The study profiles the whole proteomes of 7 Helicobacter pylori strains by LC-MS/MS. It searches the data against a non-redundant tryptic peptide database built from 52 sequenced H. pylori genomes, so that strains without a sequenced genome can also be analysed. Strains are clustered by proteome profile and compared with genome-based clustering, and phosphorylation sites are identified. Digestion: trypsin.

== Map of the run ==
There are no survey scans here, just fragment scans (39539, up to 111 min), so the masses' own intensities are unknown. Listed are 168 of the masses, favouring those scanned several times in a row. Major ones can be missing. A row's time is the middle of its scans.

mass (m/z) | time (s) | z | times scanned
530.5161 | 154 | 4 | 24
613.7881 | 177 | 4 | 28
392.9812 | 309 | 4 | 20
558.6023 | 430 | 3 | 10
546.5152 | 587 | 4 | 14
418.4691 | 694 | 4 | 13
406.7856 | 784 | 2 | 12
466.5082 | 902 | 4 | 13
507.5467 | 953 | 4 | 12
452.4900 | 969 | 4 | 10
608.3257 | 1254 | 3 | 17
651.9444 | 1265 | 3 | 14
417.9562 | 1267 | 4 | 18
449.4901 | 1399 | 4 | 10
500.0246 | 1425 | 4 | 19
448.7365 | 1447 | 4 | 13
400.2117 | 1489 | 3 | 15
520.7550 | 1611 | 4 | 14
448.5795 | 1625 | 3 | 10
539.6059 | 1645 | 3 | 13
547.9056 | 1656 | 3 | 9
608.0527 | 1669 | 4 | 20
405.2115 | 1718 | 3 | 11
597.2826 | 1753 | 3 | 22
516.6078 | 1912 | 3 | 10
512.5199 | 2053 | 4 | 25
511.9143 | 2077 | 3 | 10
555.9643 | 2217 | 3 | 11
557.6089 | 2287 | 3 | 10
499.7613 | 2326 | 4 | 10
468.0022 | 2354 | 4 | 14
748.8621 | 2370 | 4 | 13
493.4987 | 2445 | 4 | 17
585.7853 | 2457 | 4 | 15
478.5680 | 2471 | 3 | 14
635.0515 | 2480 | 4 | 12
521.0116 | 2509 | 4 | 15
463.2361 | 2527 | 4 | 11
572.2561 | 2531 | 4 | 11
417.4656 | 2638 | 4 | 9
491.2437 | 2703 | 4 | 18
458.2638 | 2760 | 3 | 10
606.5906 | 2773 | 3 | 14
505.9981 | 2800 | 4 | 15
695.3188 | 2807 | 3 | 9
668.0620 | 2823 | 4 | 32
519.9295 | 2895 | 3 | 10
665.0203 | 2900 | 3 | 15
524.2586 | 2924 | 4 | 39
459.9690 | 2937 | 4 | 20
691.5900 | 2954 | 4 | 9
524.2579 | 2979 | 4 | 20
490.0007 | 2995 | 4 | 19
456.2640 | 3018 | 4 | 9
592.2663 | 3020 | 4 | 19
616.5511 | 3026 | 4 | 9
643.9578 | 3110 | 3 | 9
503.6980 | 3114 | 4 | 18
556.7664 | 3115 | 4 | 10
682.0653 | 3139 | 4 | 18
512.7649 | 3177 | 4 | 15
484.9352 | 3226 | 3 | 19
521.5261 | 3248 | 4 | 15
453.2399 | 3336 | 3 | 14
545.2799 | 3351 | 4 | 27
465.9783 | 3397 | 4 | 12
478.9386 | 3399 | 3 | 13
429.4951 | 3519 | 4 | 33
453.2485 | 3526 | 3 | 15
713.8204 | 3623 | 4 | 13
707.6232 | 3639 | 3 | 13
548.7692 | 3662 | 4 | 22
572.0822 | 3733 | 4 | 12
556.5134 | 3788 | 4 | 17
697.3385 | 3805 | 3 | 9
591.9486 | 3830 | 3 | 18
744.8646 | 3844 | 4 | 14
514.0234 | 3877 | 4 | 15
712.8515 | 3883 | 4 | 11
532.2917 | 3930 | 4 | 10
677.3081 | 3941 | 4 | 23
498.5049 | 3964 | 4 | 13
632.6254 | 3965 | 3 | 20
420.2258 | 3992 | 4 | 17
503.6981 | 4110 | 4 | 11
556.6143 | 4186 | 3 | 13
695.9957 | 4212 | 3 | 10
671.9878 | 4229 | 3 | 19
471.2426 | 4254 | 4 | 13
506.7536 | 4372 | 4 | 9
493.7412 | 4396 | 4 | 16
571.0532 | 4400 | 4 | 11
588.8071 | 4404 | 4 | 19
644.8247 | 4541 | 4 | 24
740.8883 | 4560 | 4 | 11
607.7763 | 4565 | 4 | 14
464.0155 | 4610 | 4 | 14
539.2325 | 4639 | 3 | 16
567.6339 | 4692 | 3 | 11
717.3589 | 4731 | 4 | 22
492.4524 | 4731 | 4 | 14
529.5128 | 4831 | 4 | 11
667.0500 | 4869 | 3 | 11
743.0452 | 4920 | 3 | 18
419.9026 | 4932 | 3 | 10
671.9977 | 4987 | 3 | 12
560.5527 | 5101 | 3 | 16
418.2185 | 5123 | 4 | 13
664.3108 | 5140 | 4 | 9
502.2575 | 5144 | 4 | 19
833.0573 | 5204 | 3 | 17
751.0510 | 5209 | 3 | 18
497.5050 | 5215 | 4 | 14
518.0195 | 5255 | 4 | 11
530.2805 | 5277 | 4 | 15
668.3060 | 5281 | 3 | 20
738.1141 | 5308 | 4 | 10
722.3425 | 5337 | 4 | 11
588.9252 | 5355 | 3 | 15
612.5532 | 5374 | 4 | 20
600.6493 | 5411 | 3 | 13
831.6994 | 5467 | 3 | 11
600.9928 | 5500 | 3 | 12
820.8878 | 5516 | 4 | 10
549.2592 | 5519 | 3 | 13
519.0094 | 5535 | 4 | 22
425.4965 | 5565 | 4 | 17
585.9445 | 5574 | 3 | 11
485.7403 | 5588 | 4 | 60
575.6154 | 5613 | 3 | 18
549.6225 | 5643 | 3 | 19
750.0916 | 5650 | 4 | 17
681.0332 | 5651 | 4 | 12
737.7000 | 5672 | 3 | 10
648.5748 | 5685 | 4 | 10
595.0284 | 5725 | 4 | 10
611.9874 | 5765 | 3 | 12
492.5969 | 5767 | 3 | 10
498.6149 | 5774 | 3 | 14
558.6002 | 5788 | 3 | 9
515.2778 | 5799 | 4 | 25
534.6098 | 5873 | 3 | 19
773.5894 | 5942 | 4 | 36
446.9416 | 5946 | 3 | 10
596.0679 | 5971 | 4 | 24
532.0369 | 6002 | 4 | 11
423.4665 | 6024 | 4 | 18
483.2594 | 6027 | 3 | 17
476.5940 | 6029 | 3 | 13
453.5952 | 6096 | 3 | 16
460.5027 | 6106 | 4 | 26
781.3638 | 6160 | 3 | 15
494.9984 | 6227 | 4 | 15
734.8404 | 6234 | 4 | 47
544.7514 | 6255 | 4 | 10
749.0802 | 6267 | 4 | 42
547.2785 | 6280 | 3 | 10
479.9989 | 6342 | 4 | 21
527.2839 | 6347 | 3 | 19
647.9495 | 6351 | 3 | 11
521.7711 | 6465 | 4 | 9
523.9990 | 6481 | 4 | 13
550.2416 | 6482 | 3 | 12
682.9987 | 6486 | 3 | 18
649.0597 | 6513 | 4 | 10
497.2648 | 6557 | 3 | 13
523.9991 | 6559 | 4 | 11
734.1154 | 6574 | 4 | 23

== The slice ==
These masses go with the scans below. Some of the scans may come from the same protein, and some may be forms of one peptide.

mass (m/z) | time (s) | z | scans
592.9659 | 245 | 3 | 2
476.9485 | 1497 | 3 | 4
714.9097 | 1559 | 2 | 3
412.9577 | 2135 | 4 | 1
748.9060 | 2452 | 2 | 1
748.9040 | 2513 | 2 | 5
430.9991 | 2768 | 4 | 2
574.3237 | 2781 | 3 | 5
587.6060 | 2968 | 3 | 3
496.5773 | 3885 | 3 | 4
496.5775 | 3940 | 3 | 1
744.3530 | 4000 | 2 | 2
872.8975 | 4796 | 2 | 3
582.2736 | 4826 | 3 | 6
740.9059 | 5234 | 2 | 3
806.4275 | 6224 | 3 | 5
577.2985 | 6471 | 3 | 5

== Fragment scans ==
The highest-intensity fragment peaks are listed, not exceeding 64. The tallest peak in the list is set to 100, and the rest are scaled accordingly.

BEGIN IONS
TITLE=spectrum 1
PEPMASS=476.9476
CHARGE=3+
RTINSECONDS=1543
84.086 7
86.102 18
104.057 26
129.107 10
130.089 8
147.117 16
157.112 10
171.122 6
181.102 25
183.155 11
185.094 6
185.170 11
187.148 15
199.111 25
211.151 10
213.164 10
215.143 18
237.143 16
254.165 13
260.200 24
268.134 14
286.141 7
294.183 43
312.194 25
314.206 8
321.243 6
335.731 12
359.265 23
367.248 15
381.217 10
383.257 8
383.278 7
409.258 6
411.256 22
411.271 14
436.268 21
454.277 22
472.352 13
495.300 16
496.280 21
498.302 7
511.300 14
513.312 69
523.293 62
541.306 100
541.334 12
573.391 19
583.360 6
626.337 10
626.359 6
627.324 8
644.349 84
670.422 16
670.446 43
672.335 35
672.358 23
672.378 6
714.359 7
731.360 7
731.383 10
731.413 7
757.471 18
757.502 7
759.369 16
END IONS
Best hit: RPLSSMSPTIVLK
Probability correct: 99%
Competing matches: none
Matched peaks: 147.117 y1; 260.200 y2; 359.265 y3; 472.352 y4; 573.391 y5; 670.446 y6; 335.731 y6^2; 757.471 y7; 254.165 b2; 367.248 b3; 454.277 b4; 541.306 b5; 672.358 b6; 759.369 b7; 130.089 y1-NH3; 237.143 b2-NH3; 436.268 b4-H2O; 523.293 b5-H2O; 513.312 a5; 644.349 a6; 731.383 a7; 268.134 internal SPT-H2O; 286.141 internal SPT; 294.183 internal PTI-H2O; 312.194 internal PTI; 314.206 internal TIV; 411.256 internal PTIV

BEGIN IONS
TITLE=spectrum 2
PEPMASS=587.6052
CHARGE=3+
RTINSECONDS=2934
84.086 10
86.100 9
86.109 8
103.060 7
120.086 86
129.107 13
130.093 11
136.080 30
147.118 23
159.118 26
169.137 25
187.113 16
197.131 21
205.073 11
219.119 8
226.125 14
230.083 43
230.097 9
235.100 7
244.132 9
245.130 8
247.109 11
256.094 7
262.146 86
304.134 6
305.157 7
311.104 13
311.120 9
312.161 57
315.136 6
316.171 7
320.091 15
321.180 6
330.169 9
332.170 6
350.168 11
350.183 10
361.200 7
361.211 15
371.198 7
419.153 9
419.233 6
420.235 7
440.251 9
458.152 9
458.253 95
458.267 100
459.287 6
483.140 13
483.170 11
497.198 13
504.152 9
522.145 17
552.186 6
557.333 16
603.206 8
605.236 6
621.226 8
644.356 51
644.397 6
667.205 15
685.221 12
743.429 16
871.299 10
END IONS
Best hit: SVYM(ox)GDSDFVSVPVDK
Probability correct: 99%
Competing matches: none
Matched peaks: 147.118 y1; 262.146 y2; 361.211 y3; 458.267 y4; 557.333 y5; 644.356 y6; 743.429 y7; 187.113 b2; 350.168 b3; 497.198 b4; 871.299 b8; 244.132 y2-H2O; 440.251 y4-H2O; 332.170 b3-H2O; 159.118 a2; 312.161 internal PVD; 320.091 internal M(ox)GD

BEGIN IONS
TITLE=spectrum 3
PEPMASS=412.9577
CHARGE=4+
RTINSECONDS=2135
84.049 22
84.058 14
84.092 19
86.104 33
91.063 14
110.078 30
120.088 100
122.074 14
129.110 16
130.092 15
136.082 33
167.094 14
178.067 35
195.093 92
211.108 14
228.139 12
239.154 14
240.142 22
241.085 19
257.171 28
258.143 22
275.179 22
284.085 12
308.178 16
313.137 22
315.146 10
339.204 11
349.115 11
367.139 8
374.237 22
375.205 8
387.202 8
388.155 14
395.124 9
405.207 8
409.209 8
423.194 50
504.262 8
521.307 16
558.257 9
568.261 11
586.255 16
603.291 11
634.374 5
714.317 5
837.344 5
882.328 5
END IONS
Best hit: GHLDYQEGDLFVQK
Probability correct: 99%
Competing matches: none
Matched peaks: 275.179 y2; 374.237 y3; 521.307 y4; 634.374 y5; 375.205 y6^2; 195.093 b2; 308.178 b3; 423.194 b4; 586.255 b5; 714.317 b6; 258.143 y2-NH3; 504.262 y4-NH3; 568.261 b5-H2O; 167.094 a2; 558.257 a5

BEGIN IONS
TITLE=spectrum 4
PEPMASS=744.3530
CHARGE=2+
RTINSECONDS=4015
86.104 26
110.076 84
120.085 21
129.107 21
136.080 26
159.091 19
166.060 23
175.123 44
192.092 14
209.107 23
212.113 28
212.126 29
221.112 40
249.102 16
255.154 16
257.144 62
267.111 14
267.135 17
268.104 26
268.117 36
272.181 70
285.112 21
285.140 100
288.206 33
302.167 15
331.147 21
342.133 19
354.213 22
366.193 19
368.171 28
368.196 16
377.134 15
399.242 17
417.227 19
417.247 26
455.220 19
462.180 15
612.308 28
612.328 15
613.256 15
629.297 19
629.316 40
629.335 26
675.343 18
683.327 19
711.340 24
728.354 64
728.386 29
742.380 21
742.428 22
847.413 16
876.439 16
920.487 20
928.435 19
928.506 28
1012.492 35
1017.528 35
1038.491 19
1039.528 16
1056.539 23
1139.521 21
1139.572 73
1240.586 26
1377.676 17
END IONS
Best hit: FHM(ox)QWLPDELR
Probability correct: 99%
Competing matches: none
Matched peaks: 175.123 y1; 288.206 y2; 417.247 y3; 629.316 y5; 742.428 y6; 928.506 y7; 1056.539 y8; 285.140 b2; 399.242 y3-H2O; 612.308 y5-NH3; 1039.528 y8-NH3; 267.135 b2-H2O; 368.171 b3-CH4SO; 120.085 a1; 257.144 a2; 342.133 internal PDE; 455.220 internal LPDE; 462.180 internal M(ox)QW; 159.091 Imm-W

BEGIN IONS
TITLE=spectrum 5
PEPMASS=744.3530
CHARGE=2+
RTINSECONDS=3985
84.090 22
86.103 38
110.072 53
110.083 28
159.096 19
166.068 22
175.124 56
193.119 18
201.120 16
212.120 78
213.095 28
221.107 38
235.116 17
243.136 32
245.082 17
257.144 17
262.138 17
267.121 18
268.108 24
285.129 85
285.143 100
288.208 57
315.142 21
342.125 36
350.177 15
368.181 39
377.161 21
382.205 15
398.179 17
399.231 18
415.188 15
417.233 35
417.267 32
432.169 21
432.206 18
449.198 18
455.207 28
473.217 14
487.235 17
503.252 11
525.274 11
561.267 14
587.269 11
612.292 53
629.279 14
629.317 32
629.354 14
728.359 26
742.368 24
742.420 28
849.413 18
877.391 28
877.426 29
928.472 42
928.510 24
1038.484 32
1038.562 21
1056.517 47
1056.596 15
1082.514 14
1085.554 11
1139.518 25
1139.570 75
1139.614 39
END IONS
Same precursor as scan 4. Recurring here: that scan's y1, y2, y5, y6 and y8.
Best hit: FHM(ox)QWLPDELR
Probability correct: 99%
Competing matches: none
Matched peaks: 175.124 y1; 288.208 y2; 417.233 y3; 629.317 y5; 742.420 y6; 928.472 y7; 1056.517 y8; 285.129 b2; 432.169 b3; 399.231 y3-H2O; 612.292 y5-NH3; 1038.562 y8-H2O; 1139.570 y9-CH4SO; 267.121 b2-H2O; 257.144 a2; 342.125 internal PDE; 455.207 internal LPDE; 525.274 internal QWLP; 110.072 Imm-H

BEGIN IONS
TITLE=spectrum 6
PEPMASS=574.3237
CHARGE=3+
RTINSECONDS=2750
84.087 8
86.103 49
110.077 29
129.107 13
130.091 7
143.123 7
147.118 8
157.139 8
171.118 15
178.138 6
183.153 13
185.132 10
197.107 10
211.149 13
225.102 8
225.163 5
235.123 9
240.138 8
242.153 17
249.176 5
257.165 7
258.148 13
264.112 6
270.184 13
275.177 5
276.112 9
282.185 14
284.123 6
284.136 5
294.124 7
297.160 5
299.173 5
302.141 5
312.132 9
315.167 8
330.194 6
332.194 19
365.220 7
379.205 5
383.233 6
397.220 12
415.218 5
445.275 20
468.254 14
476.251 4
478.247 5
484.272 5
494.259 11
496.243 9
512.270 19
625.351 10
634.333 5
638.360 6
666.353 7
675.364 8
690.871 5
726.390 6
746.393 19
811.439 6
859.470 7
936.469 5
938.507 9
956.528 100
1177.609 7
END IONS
Best hit: VGLALSSHPLATEIGQK
Probability correct: 99%
Competing matches: none
Matched peaks: 147.118 y1; 275.177 y2; 332.194 y3; 445.275 y4; 675.364 y6; 746.393 y7; 859.470 y8; 956.528 y9; 634.333 y12^2; 690.871 y13^2; 726.390 y14^2; 811.439 y16^2; 270.184 b3; 130.091 y1-NH3; 258.148 y2-NH3; 315.167 y3-NH3; 938.507 y9-H2O; 625.351 y12-H2O^2; 129.107 a2; 242.153 internal GLA; 282.185 internal PLA; 299.173 internal IGQ; 312.132 internal SSH; 383.233 internal PLAT; 415.218 internal LATE; 512.270 internal PLATE

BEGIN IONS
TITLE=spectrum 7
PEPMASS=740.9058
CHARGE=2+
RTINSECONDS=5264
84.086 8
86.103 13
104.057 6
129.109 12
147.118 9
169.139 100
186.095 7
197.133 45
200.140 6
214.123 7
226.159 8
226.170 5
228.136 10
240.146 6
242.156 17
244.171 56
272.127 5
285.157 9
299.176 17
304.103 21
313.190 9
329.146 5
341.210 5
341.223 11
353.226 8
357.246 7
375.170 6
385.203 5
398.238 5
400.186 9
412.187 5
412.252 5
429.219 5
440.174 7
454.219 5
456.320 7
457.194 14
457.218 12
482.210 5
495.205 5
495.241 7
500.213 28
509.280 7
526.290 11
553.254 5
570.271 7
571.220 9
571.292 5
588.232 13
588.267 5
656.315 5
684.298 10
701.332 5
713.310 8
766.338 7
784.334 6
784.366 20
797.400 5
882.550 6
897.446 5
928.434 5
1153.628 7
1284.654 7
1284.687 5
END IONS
Best hit: PVMGDVNAIQVLPK
Probability correct: 99%
Competing matches: none
Matched peaks: 147.118 y1; 244.171 y2; 357.246 y3; 456.320 y4; 882.550 y8; 1153.628 y11; 1284.687 y12; 197.133 b2; 385.203 b4; 500.213 b5; 713.310 b7; 784.366 b8; 897.446 b9; 226.159 y2-H2O; 482.210 b5-H2O; 766.338 b8-H2O; 169.139 a2; 200.140 internal QV-CO; 214.123 internal VN; 228.136 internal QV; 272.127 internal GDV; 285.157 internal VNA; 299.176 internal NAI; 313.190 internal AIQ; 329.146 internal DVN; 341.223 internal IQV; 398.238 internal VNAI; 400.186 internal DVNA; 412.252 internal AIQV

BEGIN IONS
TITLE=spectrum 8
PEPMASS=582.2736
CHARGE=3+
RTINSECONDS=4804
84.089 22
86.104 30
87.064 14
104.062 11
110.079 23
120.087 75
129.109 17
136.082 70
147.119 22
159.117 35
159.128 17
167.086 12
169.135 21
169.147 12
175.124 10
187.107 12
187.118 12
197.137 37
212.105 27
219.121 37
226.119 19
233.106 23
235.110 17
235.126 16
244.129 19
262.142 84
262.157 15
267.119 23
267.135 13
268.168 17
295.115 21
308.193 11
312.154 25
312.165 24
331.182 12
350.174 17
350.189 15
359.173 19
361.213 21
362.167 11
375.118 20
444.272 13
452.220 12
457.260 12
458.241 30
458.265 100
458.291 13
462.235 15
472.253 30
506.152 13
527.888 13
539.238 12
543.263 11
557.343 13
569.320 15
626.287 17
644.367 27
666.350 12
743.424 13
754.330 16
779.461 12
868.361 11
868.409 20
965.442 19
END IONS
Against scan 2, this peptide measures about 15.99 Da lighter. The peaks in common include that scan's b2, b3, y2, y3, y4, y5, y6 and y7.
Best hit: SVYMGDSDFVSVPVDK
Probability correct: 75%
Competing matches: SVYM(ox)GDADFVSVPVDK, 15%
Matched peaks (top candidate): 262.142 y2; 361.213 y3; 458.265 y4; 557.343 y5; 644.367 y6; 743.424 y7; 187.107 b2; 350.174 b3; 244.129 y2-H2O; 159.117 a2; 312.154 internal PVD; 375.118 internal GDSD

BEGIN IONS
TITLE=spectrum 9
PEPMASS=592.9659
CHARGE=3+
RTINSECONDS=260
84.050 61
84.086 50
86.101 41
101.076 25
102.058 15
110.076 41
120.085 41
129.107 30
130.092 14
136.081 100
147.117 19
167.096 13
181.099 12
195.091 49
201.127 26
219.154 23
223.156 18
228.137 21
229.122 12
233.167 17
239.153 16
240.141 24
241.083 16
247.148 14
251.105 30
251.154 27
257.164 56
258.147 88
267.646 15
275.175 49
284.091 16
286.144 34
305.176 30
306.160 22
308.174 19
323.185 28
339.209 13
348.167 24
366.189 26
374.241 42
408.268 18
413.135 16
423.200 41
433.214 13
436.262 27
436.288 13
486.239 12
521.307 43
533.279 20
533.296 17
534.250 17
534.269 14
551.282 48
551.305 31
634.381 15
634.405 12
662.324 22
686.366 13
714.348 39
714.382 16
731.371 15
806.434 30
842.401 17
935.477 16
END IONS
Against scan 3, this peptide measures about 128.07 Da heavier. Recurring here: scan 3's y2, y3, y4 and y5. Shifted by that mass: that scan's b3 to 436.262 (b4 here), b6 to 842.401 (b7 here).
Best hit: KGHLDYQEGDLFVQK
Probability correct: 99%
Competing matches: none
Matched peaks: 147.117 y1; 275.175 y2; 374.241 y3; 521.307 y4; 634.381 y5; 806.434 y7; 935.477 y8; 323.185 b3; 436.262 b4; 551.282 b5; 714.348 b6; 842.401 b7; 486.239 b8^2; 257.164 y2-H2O; 258.147 y2-NH3; 662.324 y11-H2O^2; 305.176 b3-H2O; 306.160 b3-NH3; 533.279 b5-H2O; 534.269 b5-NH3; 267.646 b5-NH3^2; 408.268 a4; 686.366 a6; 308.174 internal GHL; 423.200 internal GHLD

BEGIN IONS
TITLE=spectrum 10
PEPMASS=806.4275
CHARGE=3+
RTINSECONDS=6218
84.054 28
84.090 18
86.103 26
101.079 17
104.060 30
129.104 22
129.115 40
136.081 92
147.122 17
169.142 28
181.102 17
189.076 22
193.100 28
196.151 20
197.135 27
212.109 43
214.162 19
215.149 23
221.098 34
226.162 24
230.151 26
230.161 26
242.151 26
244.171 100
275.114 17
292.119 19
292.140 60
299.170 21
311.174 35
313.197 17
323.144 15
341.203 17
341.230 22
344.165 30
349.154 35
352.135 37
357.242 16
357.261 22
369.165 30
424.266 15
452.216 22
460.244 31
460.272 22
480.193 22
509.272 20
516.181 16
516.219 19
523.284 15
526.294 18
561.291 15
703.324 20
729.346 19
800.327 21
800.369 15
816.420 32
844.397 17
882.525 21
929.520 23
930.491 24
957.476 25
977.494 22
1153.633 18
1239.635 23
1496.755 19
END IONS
Relative to scan 7, the neutral mass is about 936.46 Da heavier. Shared peaks include scan 7's y2, y3 and y11.
Best hit: MGYQIVTKPVM(ox)GDVNAIQVLPK
Probability correct: 90%
Competing matches: none
Matched peaks: 244.171 y2; 357.242 y3; 882.525 y8; 1153.633 y11; 1496.755 y14; 189.076 b2; 352.135 b3; 480.193 b4; 129.104 y1-H2O; 816.420 b15-H2O^2

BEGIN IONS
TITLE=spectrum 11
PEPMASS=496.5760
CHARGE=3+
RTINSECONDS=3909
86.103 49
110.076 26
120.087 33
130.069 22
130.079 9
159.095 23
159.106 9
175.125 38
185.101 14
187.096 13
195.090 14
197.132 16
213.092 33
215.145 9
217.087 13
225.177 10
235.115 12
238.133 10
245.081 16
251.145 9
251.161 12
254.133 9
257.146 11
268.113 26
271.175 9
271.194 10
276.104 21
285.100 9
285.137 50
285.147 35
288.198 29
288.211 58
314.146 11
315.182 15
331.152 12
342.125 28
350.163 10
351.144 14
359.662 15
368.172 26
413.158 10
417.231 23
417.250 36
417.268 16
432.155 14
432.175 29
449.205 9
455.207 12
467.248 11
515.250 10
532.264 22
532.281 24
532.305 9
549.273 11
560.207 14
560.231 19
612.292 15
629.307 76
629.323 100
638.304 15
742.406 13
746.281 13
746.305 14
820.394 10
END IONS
The same neutral mass as scan 4, in a different charge state, but 2 min earlier. Shared peaks include scan 4's b2, y1, y2, y3 and y5.
Best hit: FHM(ox)QWLPDELR
Probability correct: 99%
Competing matches: none
Matched peaks: 175.125 y1; 288.198 y2; 417.250 y3; 532.281 y4; 629.323 y5; 742.406 y6; 285.137 b2; 432.175 b3; 560.231 b4; 746.305 b5; 271.175 y2-NH3; 515.250 y4-NH3; 612.292 y5-NH3; 368.172 b3-CH4SO; 257.146 a2; 413.158 internal HM(ox)Q; 159.095 Imm-W

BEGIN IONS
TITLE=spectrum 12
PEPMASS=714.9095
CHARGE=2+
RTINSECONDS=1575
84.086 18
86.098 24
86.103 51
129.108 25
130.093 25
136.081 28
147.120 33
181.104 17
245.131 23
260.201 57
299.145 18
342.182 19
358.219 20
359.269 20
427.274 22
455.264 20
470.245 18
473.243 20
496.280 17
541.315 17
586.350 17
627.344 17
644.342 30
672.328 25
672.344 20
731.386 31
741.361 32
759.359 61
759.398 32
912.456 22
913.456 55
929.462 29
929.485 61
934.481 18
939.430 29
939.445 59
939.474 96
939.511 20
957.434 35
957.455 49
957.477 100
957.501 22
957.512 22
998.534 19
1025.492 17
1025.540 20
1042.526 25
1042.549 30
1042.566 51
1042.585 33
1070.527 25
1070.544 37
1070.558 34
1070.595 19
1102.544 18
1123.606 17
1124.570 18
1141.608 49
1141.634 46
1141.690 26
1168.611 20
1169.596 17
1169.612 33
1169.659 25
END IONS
The same neutral mass as scan 1, in a different charge state. Shared peaks include that scan's b5, b6, y2 and y3.
Best hit: RPLSSMSPTIVLK
Probability correct: 99%
Competing matches: none
Matched peaks: 260.201 y2; 359.269 y3; 541.315 b5; 672.344 b6; 759.398 b7; 957.477 b9; 1070.558 b10; 1169.612 b11; 957.512 y9-H2O; 741.361 b7-H2O; 939.474 b9-H2O; 470.245 b9-H2O^2; 731.386 a7; 929.485 a9; 1042.566 a10; 1141.634 a11; 86.098 Imm-L/I

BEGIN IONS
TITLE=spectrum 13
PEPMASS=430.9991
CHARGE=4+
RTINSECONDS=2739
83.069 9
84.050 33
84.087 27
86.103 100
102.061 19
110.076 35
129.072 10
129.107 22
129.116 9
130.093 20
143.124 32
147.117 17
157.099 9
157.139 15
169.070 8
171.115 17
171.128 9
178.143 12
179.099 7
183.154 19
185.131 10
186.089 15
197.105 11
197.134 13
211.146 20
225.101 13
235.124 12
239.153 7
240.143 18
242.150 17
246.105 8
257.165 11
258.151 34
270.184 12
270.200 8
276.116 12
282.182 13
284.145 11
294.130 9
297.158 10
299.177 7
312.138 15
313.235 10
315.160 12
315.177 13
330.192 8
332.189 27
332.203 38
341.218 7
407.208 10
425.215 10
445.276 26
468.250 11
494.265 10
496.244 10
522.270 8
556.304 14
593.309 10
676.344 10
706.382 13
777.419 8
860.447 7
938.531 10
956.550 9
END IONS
Same neutral mass as scan 6, in a different charge state and at about the same time. Recurring here: scan 6's b3, y1, y3, y4 and y9.
Best hit: VGLALSSHPLATEIGQK
Probability correct: 90%
Competing matches: none
Matched peaks: 147.117 y1; 332.189 y3; 445.276 y4; 956.550 y9; 157.099 b2; 270.184 b3; 341.218 b4; 257.165 y2-H2O; 258.151 y2-NH3; 315.160 y3-NH3; 556.304 y5-H2O; 938.531 y9-H2O; 129.107 a2

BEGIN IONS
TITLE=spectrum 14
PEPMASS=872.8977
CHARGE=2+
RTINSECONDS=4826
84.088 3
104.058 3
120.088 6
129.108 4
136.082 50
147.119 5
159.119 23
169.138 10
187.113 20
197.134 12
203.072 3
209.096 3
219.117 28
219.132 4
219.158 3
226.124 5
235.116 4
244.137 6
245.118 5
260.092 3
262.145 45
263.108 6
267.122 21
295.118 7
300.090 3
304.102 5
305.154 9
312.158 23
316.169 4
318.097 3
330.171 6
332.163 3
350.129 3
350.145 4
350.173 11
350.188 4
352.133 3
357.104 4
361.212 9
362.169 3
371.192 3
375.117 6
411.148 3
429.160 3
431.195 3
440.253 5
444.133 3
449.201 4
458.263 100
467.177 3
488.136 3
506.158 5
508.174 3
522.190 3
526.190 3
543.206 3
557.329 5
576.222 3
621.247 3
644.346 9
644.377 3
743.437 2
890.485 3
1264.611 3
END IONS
Against scan 2, this peptide measures about 16.01 Da lighter. Recurring here: that scan's b3, y1, y2, y3, y4, y5, y6 and y7.
Best hit: SVYMGDSDFVSVPVDK
Probability correct: 95%
Competing matches: none
Matched peaks: 147.119 y1; 262.145 y2; 361.212 y3; 458.263 y4; 557.329 y5; 644.346 y6; 743.437 y7; 890.485 y8; 1264.611 y12; 187.113 b2; 350.173 b3; 244.137 y2-H2O; 245.118 y2-NH3; 440.253 y4-H2O; 332.163 b3-H2O; 159.119 a2; 169.138 internal VP-CO; 197.134 internal VP; 260.092 internal GDS; 263.108 internal DF; 267.122 internal YM-CO; 295.118 internal YM; 300.090 internal DSD-H2O; 304.102 internal MGD; 312.158 internal PVD; 318.097 internal DSD; 352.133 internal YMG; 362.169 internal DFV; 375.117 internal GDSD; 449.201 internal SDFV

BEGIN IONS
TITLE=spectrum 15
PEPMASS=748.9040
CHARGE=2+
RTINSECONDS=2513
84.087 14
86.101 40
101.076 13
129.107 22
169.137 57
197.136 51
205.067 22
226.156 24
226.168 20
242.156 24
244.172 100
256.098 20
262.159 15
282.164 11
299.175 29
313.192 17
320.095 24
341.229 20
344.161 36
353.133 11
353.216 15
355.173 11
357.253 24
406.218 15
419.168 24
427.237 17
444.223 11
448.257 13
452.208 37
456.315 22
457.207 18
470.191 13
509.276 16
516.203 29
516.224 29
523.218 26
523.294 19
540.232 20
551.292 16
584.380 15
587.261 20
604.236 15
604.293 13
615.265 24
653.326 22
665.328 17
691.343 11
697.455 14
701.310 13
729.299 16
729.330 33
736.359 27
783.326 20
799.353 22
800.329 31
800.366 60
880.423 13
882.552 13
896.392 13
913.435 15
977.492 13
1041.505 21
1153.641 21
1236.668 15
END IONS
Compared with scan 7, this peptide measures about 16.00 Da heavier. Shared peaks include scan 7's b2, y2, y3, y4, y8 and y11. Shifted by that mass: scan 7's b5 to 516.203, b8 to 800.366, b9 to 913.435.
Best hit: PVM(ox)GDVNAIQVLPK
Probability correct: 99%
Competing matches: none
Matched peaks: 244.172 y2; 357.253 y3; 456.315 y4; 584.380 y5; 697.455 y6; 882.552 y8; 1153.641 y11; 197.136 b2; 344.161 b3; 516.203 b5; 615.265 b6; 729.330 b7; 800.366 b8; 913.435 b9; 1041.505 b10; 226.156 y2-H2O; 452.208 b5-CH4SO; 665.328 b7-CH4SO; 736.359 b8-CH4SO; 783.326 b8-NH3; 896.392 b9-NH3; 1236.668 b12-NH3; 169.137 a2; 205.067 internal M(ox)G; 299.175 internal NAI; 313.192 internal AIQ; 320.095 internal M(ox)GD; 427.237 internal NAIQ

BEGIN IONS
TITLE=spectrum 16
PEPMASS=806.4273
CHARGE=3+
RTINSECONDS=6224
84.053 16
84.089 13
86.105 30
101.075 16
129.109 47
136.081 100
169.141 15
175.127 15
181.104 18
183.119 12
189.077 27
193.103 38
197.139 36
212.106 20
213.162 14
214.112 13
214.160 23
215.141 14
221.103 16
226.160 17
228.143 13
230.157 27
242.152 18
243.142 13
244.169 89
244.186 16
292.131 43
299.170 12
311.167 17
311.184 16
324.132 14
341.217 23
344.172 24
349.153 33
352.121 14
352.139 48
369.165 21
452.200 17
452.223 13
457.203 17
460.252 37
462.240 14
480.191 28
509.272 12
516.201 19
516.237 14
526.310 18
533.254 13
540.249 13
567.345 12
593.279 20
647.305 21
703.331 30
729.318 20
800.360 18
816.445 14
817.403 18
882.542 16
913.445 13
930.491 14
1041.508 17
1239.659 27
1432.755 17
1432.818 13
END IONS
The same precursor as scan 10 and at about the same time. Shared peaks include that scan's b2, b3, b4, y2 and y8.
Best hit: MGYQIVTKPVM(ox)GDVNAIQVLPK
Probability correct: 90%
Competing matches: none
Matched peaks: 244.169 y2; 882.542 y8; 189.077 b2; 352.139 b3; 480.191 b4; 593.279 b5; 226.160 y2-H2O; 567.345 y5-NH3; 1432.818 y14-CH4SO; 324.132 a3; 452.200 a4

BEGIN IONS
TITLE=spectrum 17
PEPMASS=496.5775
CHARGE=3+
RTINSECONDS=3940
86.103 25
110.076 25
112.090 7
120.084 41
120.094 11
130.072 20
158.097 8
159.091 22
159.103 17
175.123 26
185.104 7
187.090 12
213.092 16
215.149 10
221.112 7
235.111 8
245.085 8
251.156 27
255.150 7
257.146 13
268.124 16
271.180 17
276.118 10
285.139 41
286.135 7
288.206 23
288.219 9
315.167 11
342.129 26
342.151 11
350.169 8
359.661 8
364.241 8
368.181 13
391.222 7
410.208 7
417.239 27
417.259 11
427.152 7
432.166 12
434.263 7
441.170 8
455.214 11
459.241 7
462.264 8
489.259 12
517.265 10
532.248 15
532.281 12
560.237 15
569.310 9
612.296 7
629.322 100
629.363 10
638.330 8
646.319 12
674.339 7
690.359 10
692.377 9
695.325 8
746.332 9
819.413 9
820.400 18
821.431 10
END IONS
The same precursor as scan 11. Shared peaks include scan 11's b2, b3, b4, y1, y2, y3, y4 and y5.
Best hit: FHM(ox)QWLPDELR
Probability correct: 99%
Competing matches: none
Matched peaks: 175.123 y1; 288.206 y2; 417.239 y3; 532.281 y4; 629.322 y5; 315.167 y5^2; 285.139 b2; 432.166 b3; 560.237 b4; 746.332 b5; 158.097 y1-NH3; 271.180 y2-NH3; 612.296 y5-NH3; 368.181 b3-CH4SO; 257.146 a2; 532.248 a4; 213.092 internal PD; 245.085 internal DE; 342.129 internal PDE; 455.214 internal LPDE; 112.090 Imm-R-NH3; 120.084 Imm-F; 159.091 Imm-W

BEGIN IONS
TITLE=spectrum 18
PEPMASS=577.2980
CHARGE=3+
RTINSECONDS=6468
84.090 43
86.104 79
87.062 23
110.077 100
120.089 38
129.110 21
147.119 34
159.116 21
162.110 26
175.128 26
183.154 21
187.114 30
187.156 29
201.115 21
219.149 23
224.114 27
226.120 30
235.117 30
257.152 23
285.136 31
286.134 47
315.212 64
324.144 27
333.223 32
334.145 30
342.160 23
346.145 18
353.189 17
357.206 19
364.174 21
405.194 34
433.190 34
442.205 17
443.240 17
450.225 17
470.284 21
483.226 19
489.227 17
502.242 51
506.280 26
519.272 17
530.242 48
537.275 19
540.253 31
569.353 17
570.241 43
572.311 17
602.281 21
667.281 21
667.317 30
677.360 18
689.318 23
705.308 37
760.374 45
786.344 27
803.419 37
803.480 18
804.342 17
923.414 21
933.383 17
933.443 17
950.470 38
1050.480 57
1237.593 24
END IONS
Best hit: IPPMGFHFSFVHSVK
Probability correct: 90%
Competing matches: none
Matched peaks: 147.119 y1; 333.223 y3; 470.284 y4; 569.353 y5; 803.480 y7; 760.374 y13^2; 315.212 y3-H2O; 572.311 b10-H2O^2; 183.154 a2

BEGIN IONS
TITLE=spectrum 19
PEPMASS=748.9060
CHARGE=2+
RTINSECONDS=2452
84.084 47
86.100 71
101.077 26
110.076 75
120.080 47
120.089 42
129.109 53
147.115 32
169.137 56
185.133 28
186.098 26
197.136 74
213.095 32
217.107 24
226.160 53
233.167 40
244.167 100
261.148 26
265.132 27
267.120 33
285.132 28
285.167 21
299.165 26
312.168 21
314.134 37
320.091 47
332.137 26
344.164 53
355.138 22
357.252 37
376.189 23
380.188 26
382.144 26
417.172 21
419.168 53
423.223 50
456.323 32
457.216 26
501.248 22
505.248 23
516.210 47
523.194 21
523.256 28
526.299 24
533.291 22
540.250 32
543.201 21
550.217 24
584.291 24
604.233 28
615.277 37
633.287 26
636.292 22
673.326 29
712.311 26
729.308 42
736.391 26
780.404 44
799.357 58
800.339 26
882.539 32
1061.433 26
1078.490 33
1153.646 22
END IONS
The same precursor as scan 15. The peaks in common include that scan's b3, b5, b6, y2, y3, y4, y8 and y11.
Best hit: PVM(ox)GDVNAIQVLPK
Probability correct: 99%
Competing matches: none
Matched peaks: 147.115 y1; 244.167 y2; 357.252 y3; 456.323 y4; 882.539 y8; 1153.646 y11; 197.136 b2; 344.164 b3; 516.210 b5; 615.277 b6; 729.308 b7; 800.339 b8; 712.311 b7-NH3; 169.137 a2; 320.091 internal M(ox)GD

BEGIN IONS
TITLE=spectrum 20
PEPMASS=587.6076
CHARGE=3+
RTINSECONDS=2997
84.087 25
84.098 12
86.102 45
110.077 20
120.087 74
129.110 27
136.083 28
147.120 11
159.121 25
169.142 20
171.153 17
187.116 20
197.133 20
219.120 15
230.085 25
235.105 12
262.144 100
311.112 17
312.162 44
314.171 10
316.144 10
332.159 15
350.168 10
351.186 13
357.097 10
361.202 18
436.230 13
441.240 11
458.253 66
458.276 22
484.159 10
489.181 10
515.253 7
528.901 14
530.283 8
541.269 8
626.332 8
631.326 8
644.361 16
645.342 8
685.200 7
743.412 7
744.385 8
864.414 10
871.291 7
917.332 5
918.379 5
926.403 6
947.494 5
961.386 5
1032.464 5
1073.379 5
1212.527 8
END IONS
Same precursor as scan 2. The peaks in common include scan 2's b3, b8, y2, y3, y6 and y7.
Best hit: SVYM(ox)GDSDFVSVPVDK
Probability correct: 90%
Competing matches: none
Matched peaks: 262.144 y2; 361.202 y3; 458.253 y4; 644.361 y6; 743.412 y7; 350.168 b3; 871.291 b8; 441.240 y4-NH3; 626.332 y6-H2O; 314.171 y6-NH3^2; 332.159 b3-H2O

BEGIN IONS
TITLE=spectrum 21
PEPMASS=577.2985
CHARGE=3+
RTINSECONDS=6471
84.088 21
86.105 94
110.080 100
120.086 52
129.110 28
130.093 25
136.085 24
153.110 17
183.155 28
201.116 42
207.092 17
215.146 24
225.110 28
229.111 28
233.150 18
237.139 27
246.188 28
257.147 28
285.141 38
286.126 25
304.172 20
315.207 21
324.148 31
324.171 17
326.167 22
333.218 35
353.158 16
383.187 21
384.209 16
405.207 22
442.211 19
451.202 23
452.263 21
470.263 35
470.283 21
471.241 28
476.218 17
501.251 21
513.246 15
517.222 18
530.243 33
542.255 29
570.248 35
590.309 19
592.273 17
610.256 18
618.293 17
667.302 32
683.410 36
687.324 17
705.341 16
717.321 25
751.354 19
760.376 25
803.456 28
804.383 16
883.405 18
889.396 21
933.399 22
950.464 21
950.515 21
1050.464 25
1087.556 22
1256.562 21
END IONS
Best hit: IPPMGFHFSFVHSVK
Probability correct: 99%
Competing matches: none
Matched peaks: 246.188 y2; 333.218 y3; 470.263 y4; 803.456 y7; 950.515 y8; 1087.556 y9; 760.376 y13^2; 315.207 y3-H2O; 452.263 y4-H2O; 751.354 y13-H2O^2; 183.155 a2

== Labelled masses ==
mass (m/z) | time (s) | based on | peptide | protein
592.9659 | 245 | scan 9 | KGHLDYQEGDLFVQK | Glutathione hydrolase proenzyme (A0A1Q9JC25)
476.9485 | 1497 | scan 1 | RPLSSMSPTIVLK | Glutathione hydrolase proenzyme (A0A1Q9JC25)
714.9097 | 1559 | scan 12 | RPLSSMSPTIVLK | Glutathione hydrolase proenzyme (A0A1Q9JC25)
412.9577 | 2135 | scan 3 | GHLDYQEGDLFVQK | Glutathione hydrolase proenzyme (A0A1Q9JC25)
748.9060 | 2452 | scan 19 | PVM(ox)GDVNAIQVLPK | Glutathione hydrolase proenzyme (A0A1Q9JC25)
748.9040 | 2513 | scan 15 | PVM(ox)GDVNAIQVLPK | Glutathione hydrolase proenzyme (A0A1Q9JC25)
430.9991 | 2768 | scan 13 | VGLALSSHPLATEIGQK | a variant or close relative of Glutathione hydrolase proenzyme (A0A1Q9JC25)
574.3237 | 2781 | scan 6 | VGLALSSHPLATEIGQK | a variant or close relative of Glutathione hydrolase proenzyme (A0A1Q9JC25)
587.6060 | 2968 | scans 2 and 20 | SVYM(ox)GDSDFVSVPVDK | a variant or close relative of Glutathione hydrolase proenzyme (A0A1Q9JC25)
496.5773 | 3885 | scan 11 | FHM(ox)QWLPDELR | Glutathione hydrolase proenzyme (A0A1Q9JC25)
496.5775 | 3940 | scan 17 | FHM(ox)QWLPDELR | Glutathione hydrolase proenzyme (A0A1Q9JC25)
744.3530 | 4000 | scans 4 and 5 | FHM(ox)QWLPDELR | Glutathione hydrolase proenzyme (A0A1Q9JC25)
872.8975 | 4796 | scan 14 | SVYMGDSDFVSVPVDK | a variant or close relative of Glutathione hydrolase proenzyme (A0A1Q9JC25)
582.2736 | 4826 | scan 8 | SVYMGDSDFVSVPVDK (uncertain) | a variant or close relative of Glutathione hydrolase proenzyme (A0A1Q9JC25), if the peptide is right
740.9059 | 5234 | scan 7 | PVMGDVNAIQVLPK | Glutathione hydrolase proenzyme (A0A1Q9JC25)
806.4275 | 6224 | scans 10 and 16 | MGYQIVTKPVM(ox)GDVNAIQVLPK | Glutathione hydrolase proenzyme (A0A1Q9JC25)
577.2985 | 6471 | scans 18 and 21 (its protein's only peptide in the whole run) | IPPMGFHFSFVHSVK | Uncharacterized protein (A0AB73RHY1) (rests on one peptide)

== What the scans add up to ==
- Scans 1, 2, 3, 4, 5, 6, 7, 9, 10, 11, 12, 13, 14, 15, 16, 17, 19 and 20: 8 peptides of Glutathione hydrolase proenzyme (BIZ48_07095, A0A1Q9JC25) or of its close relatives. Scan 8 may belong here too.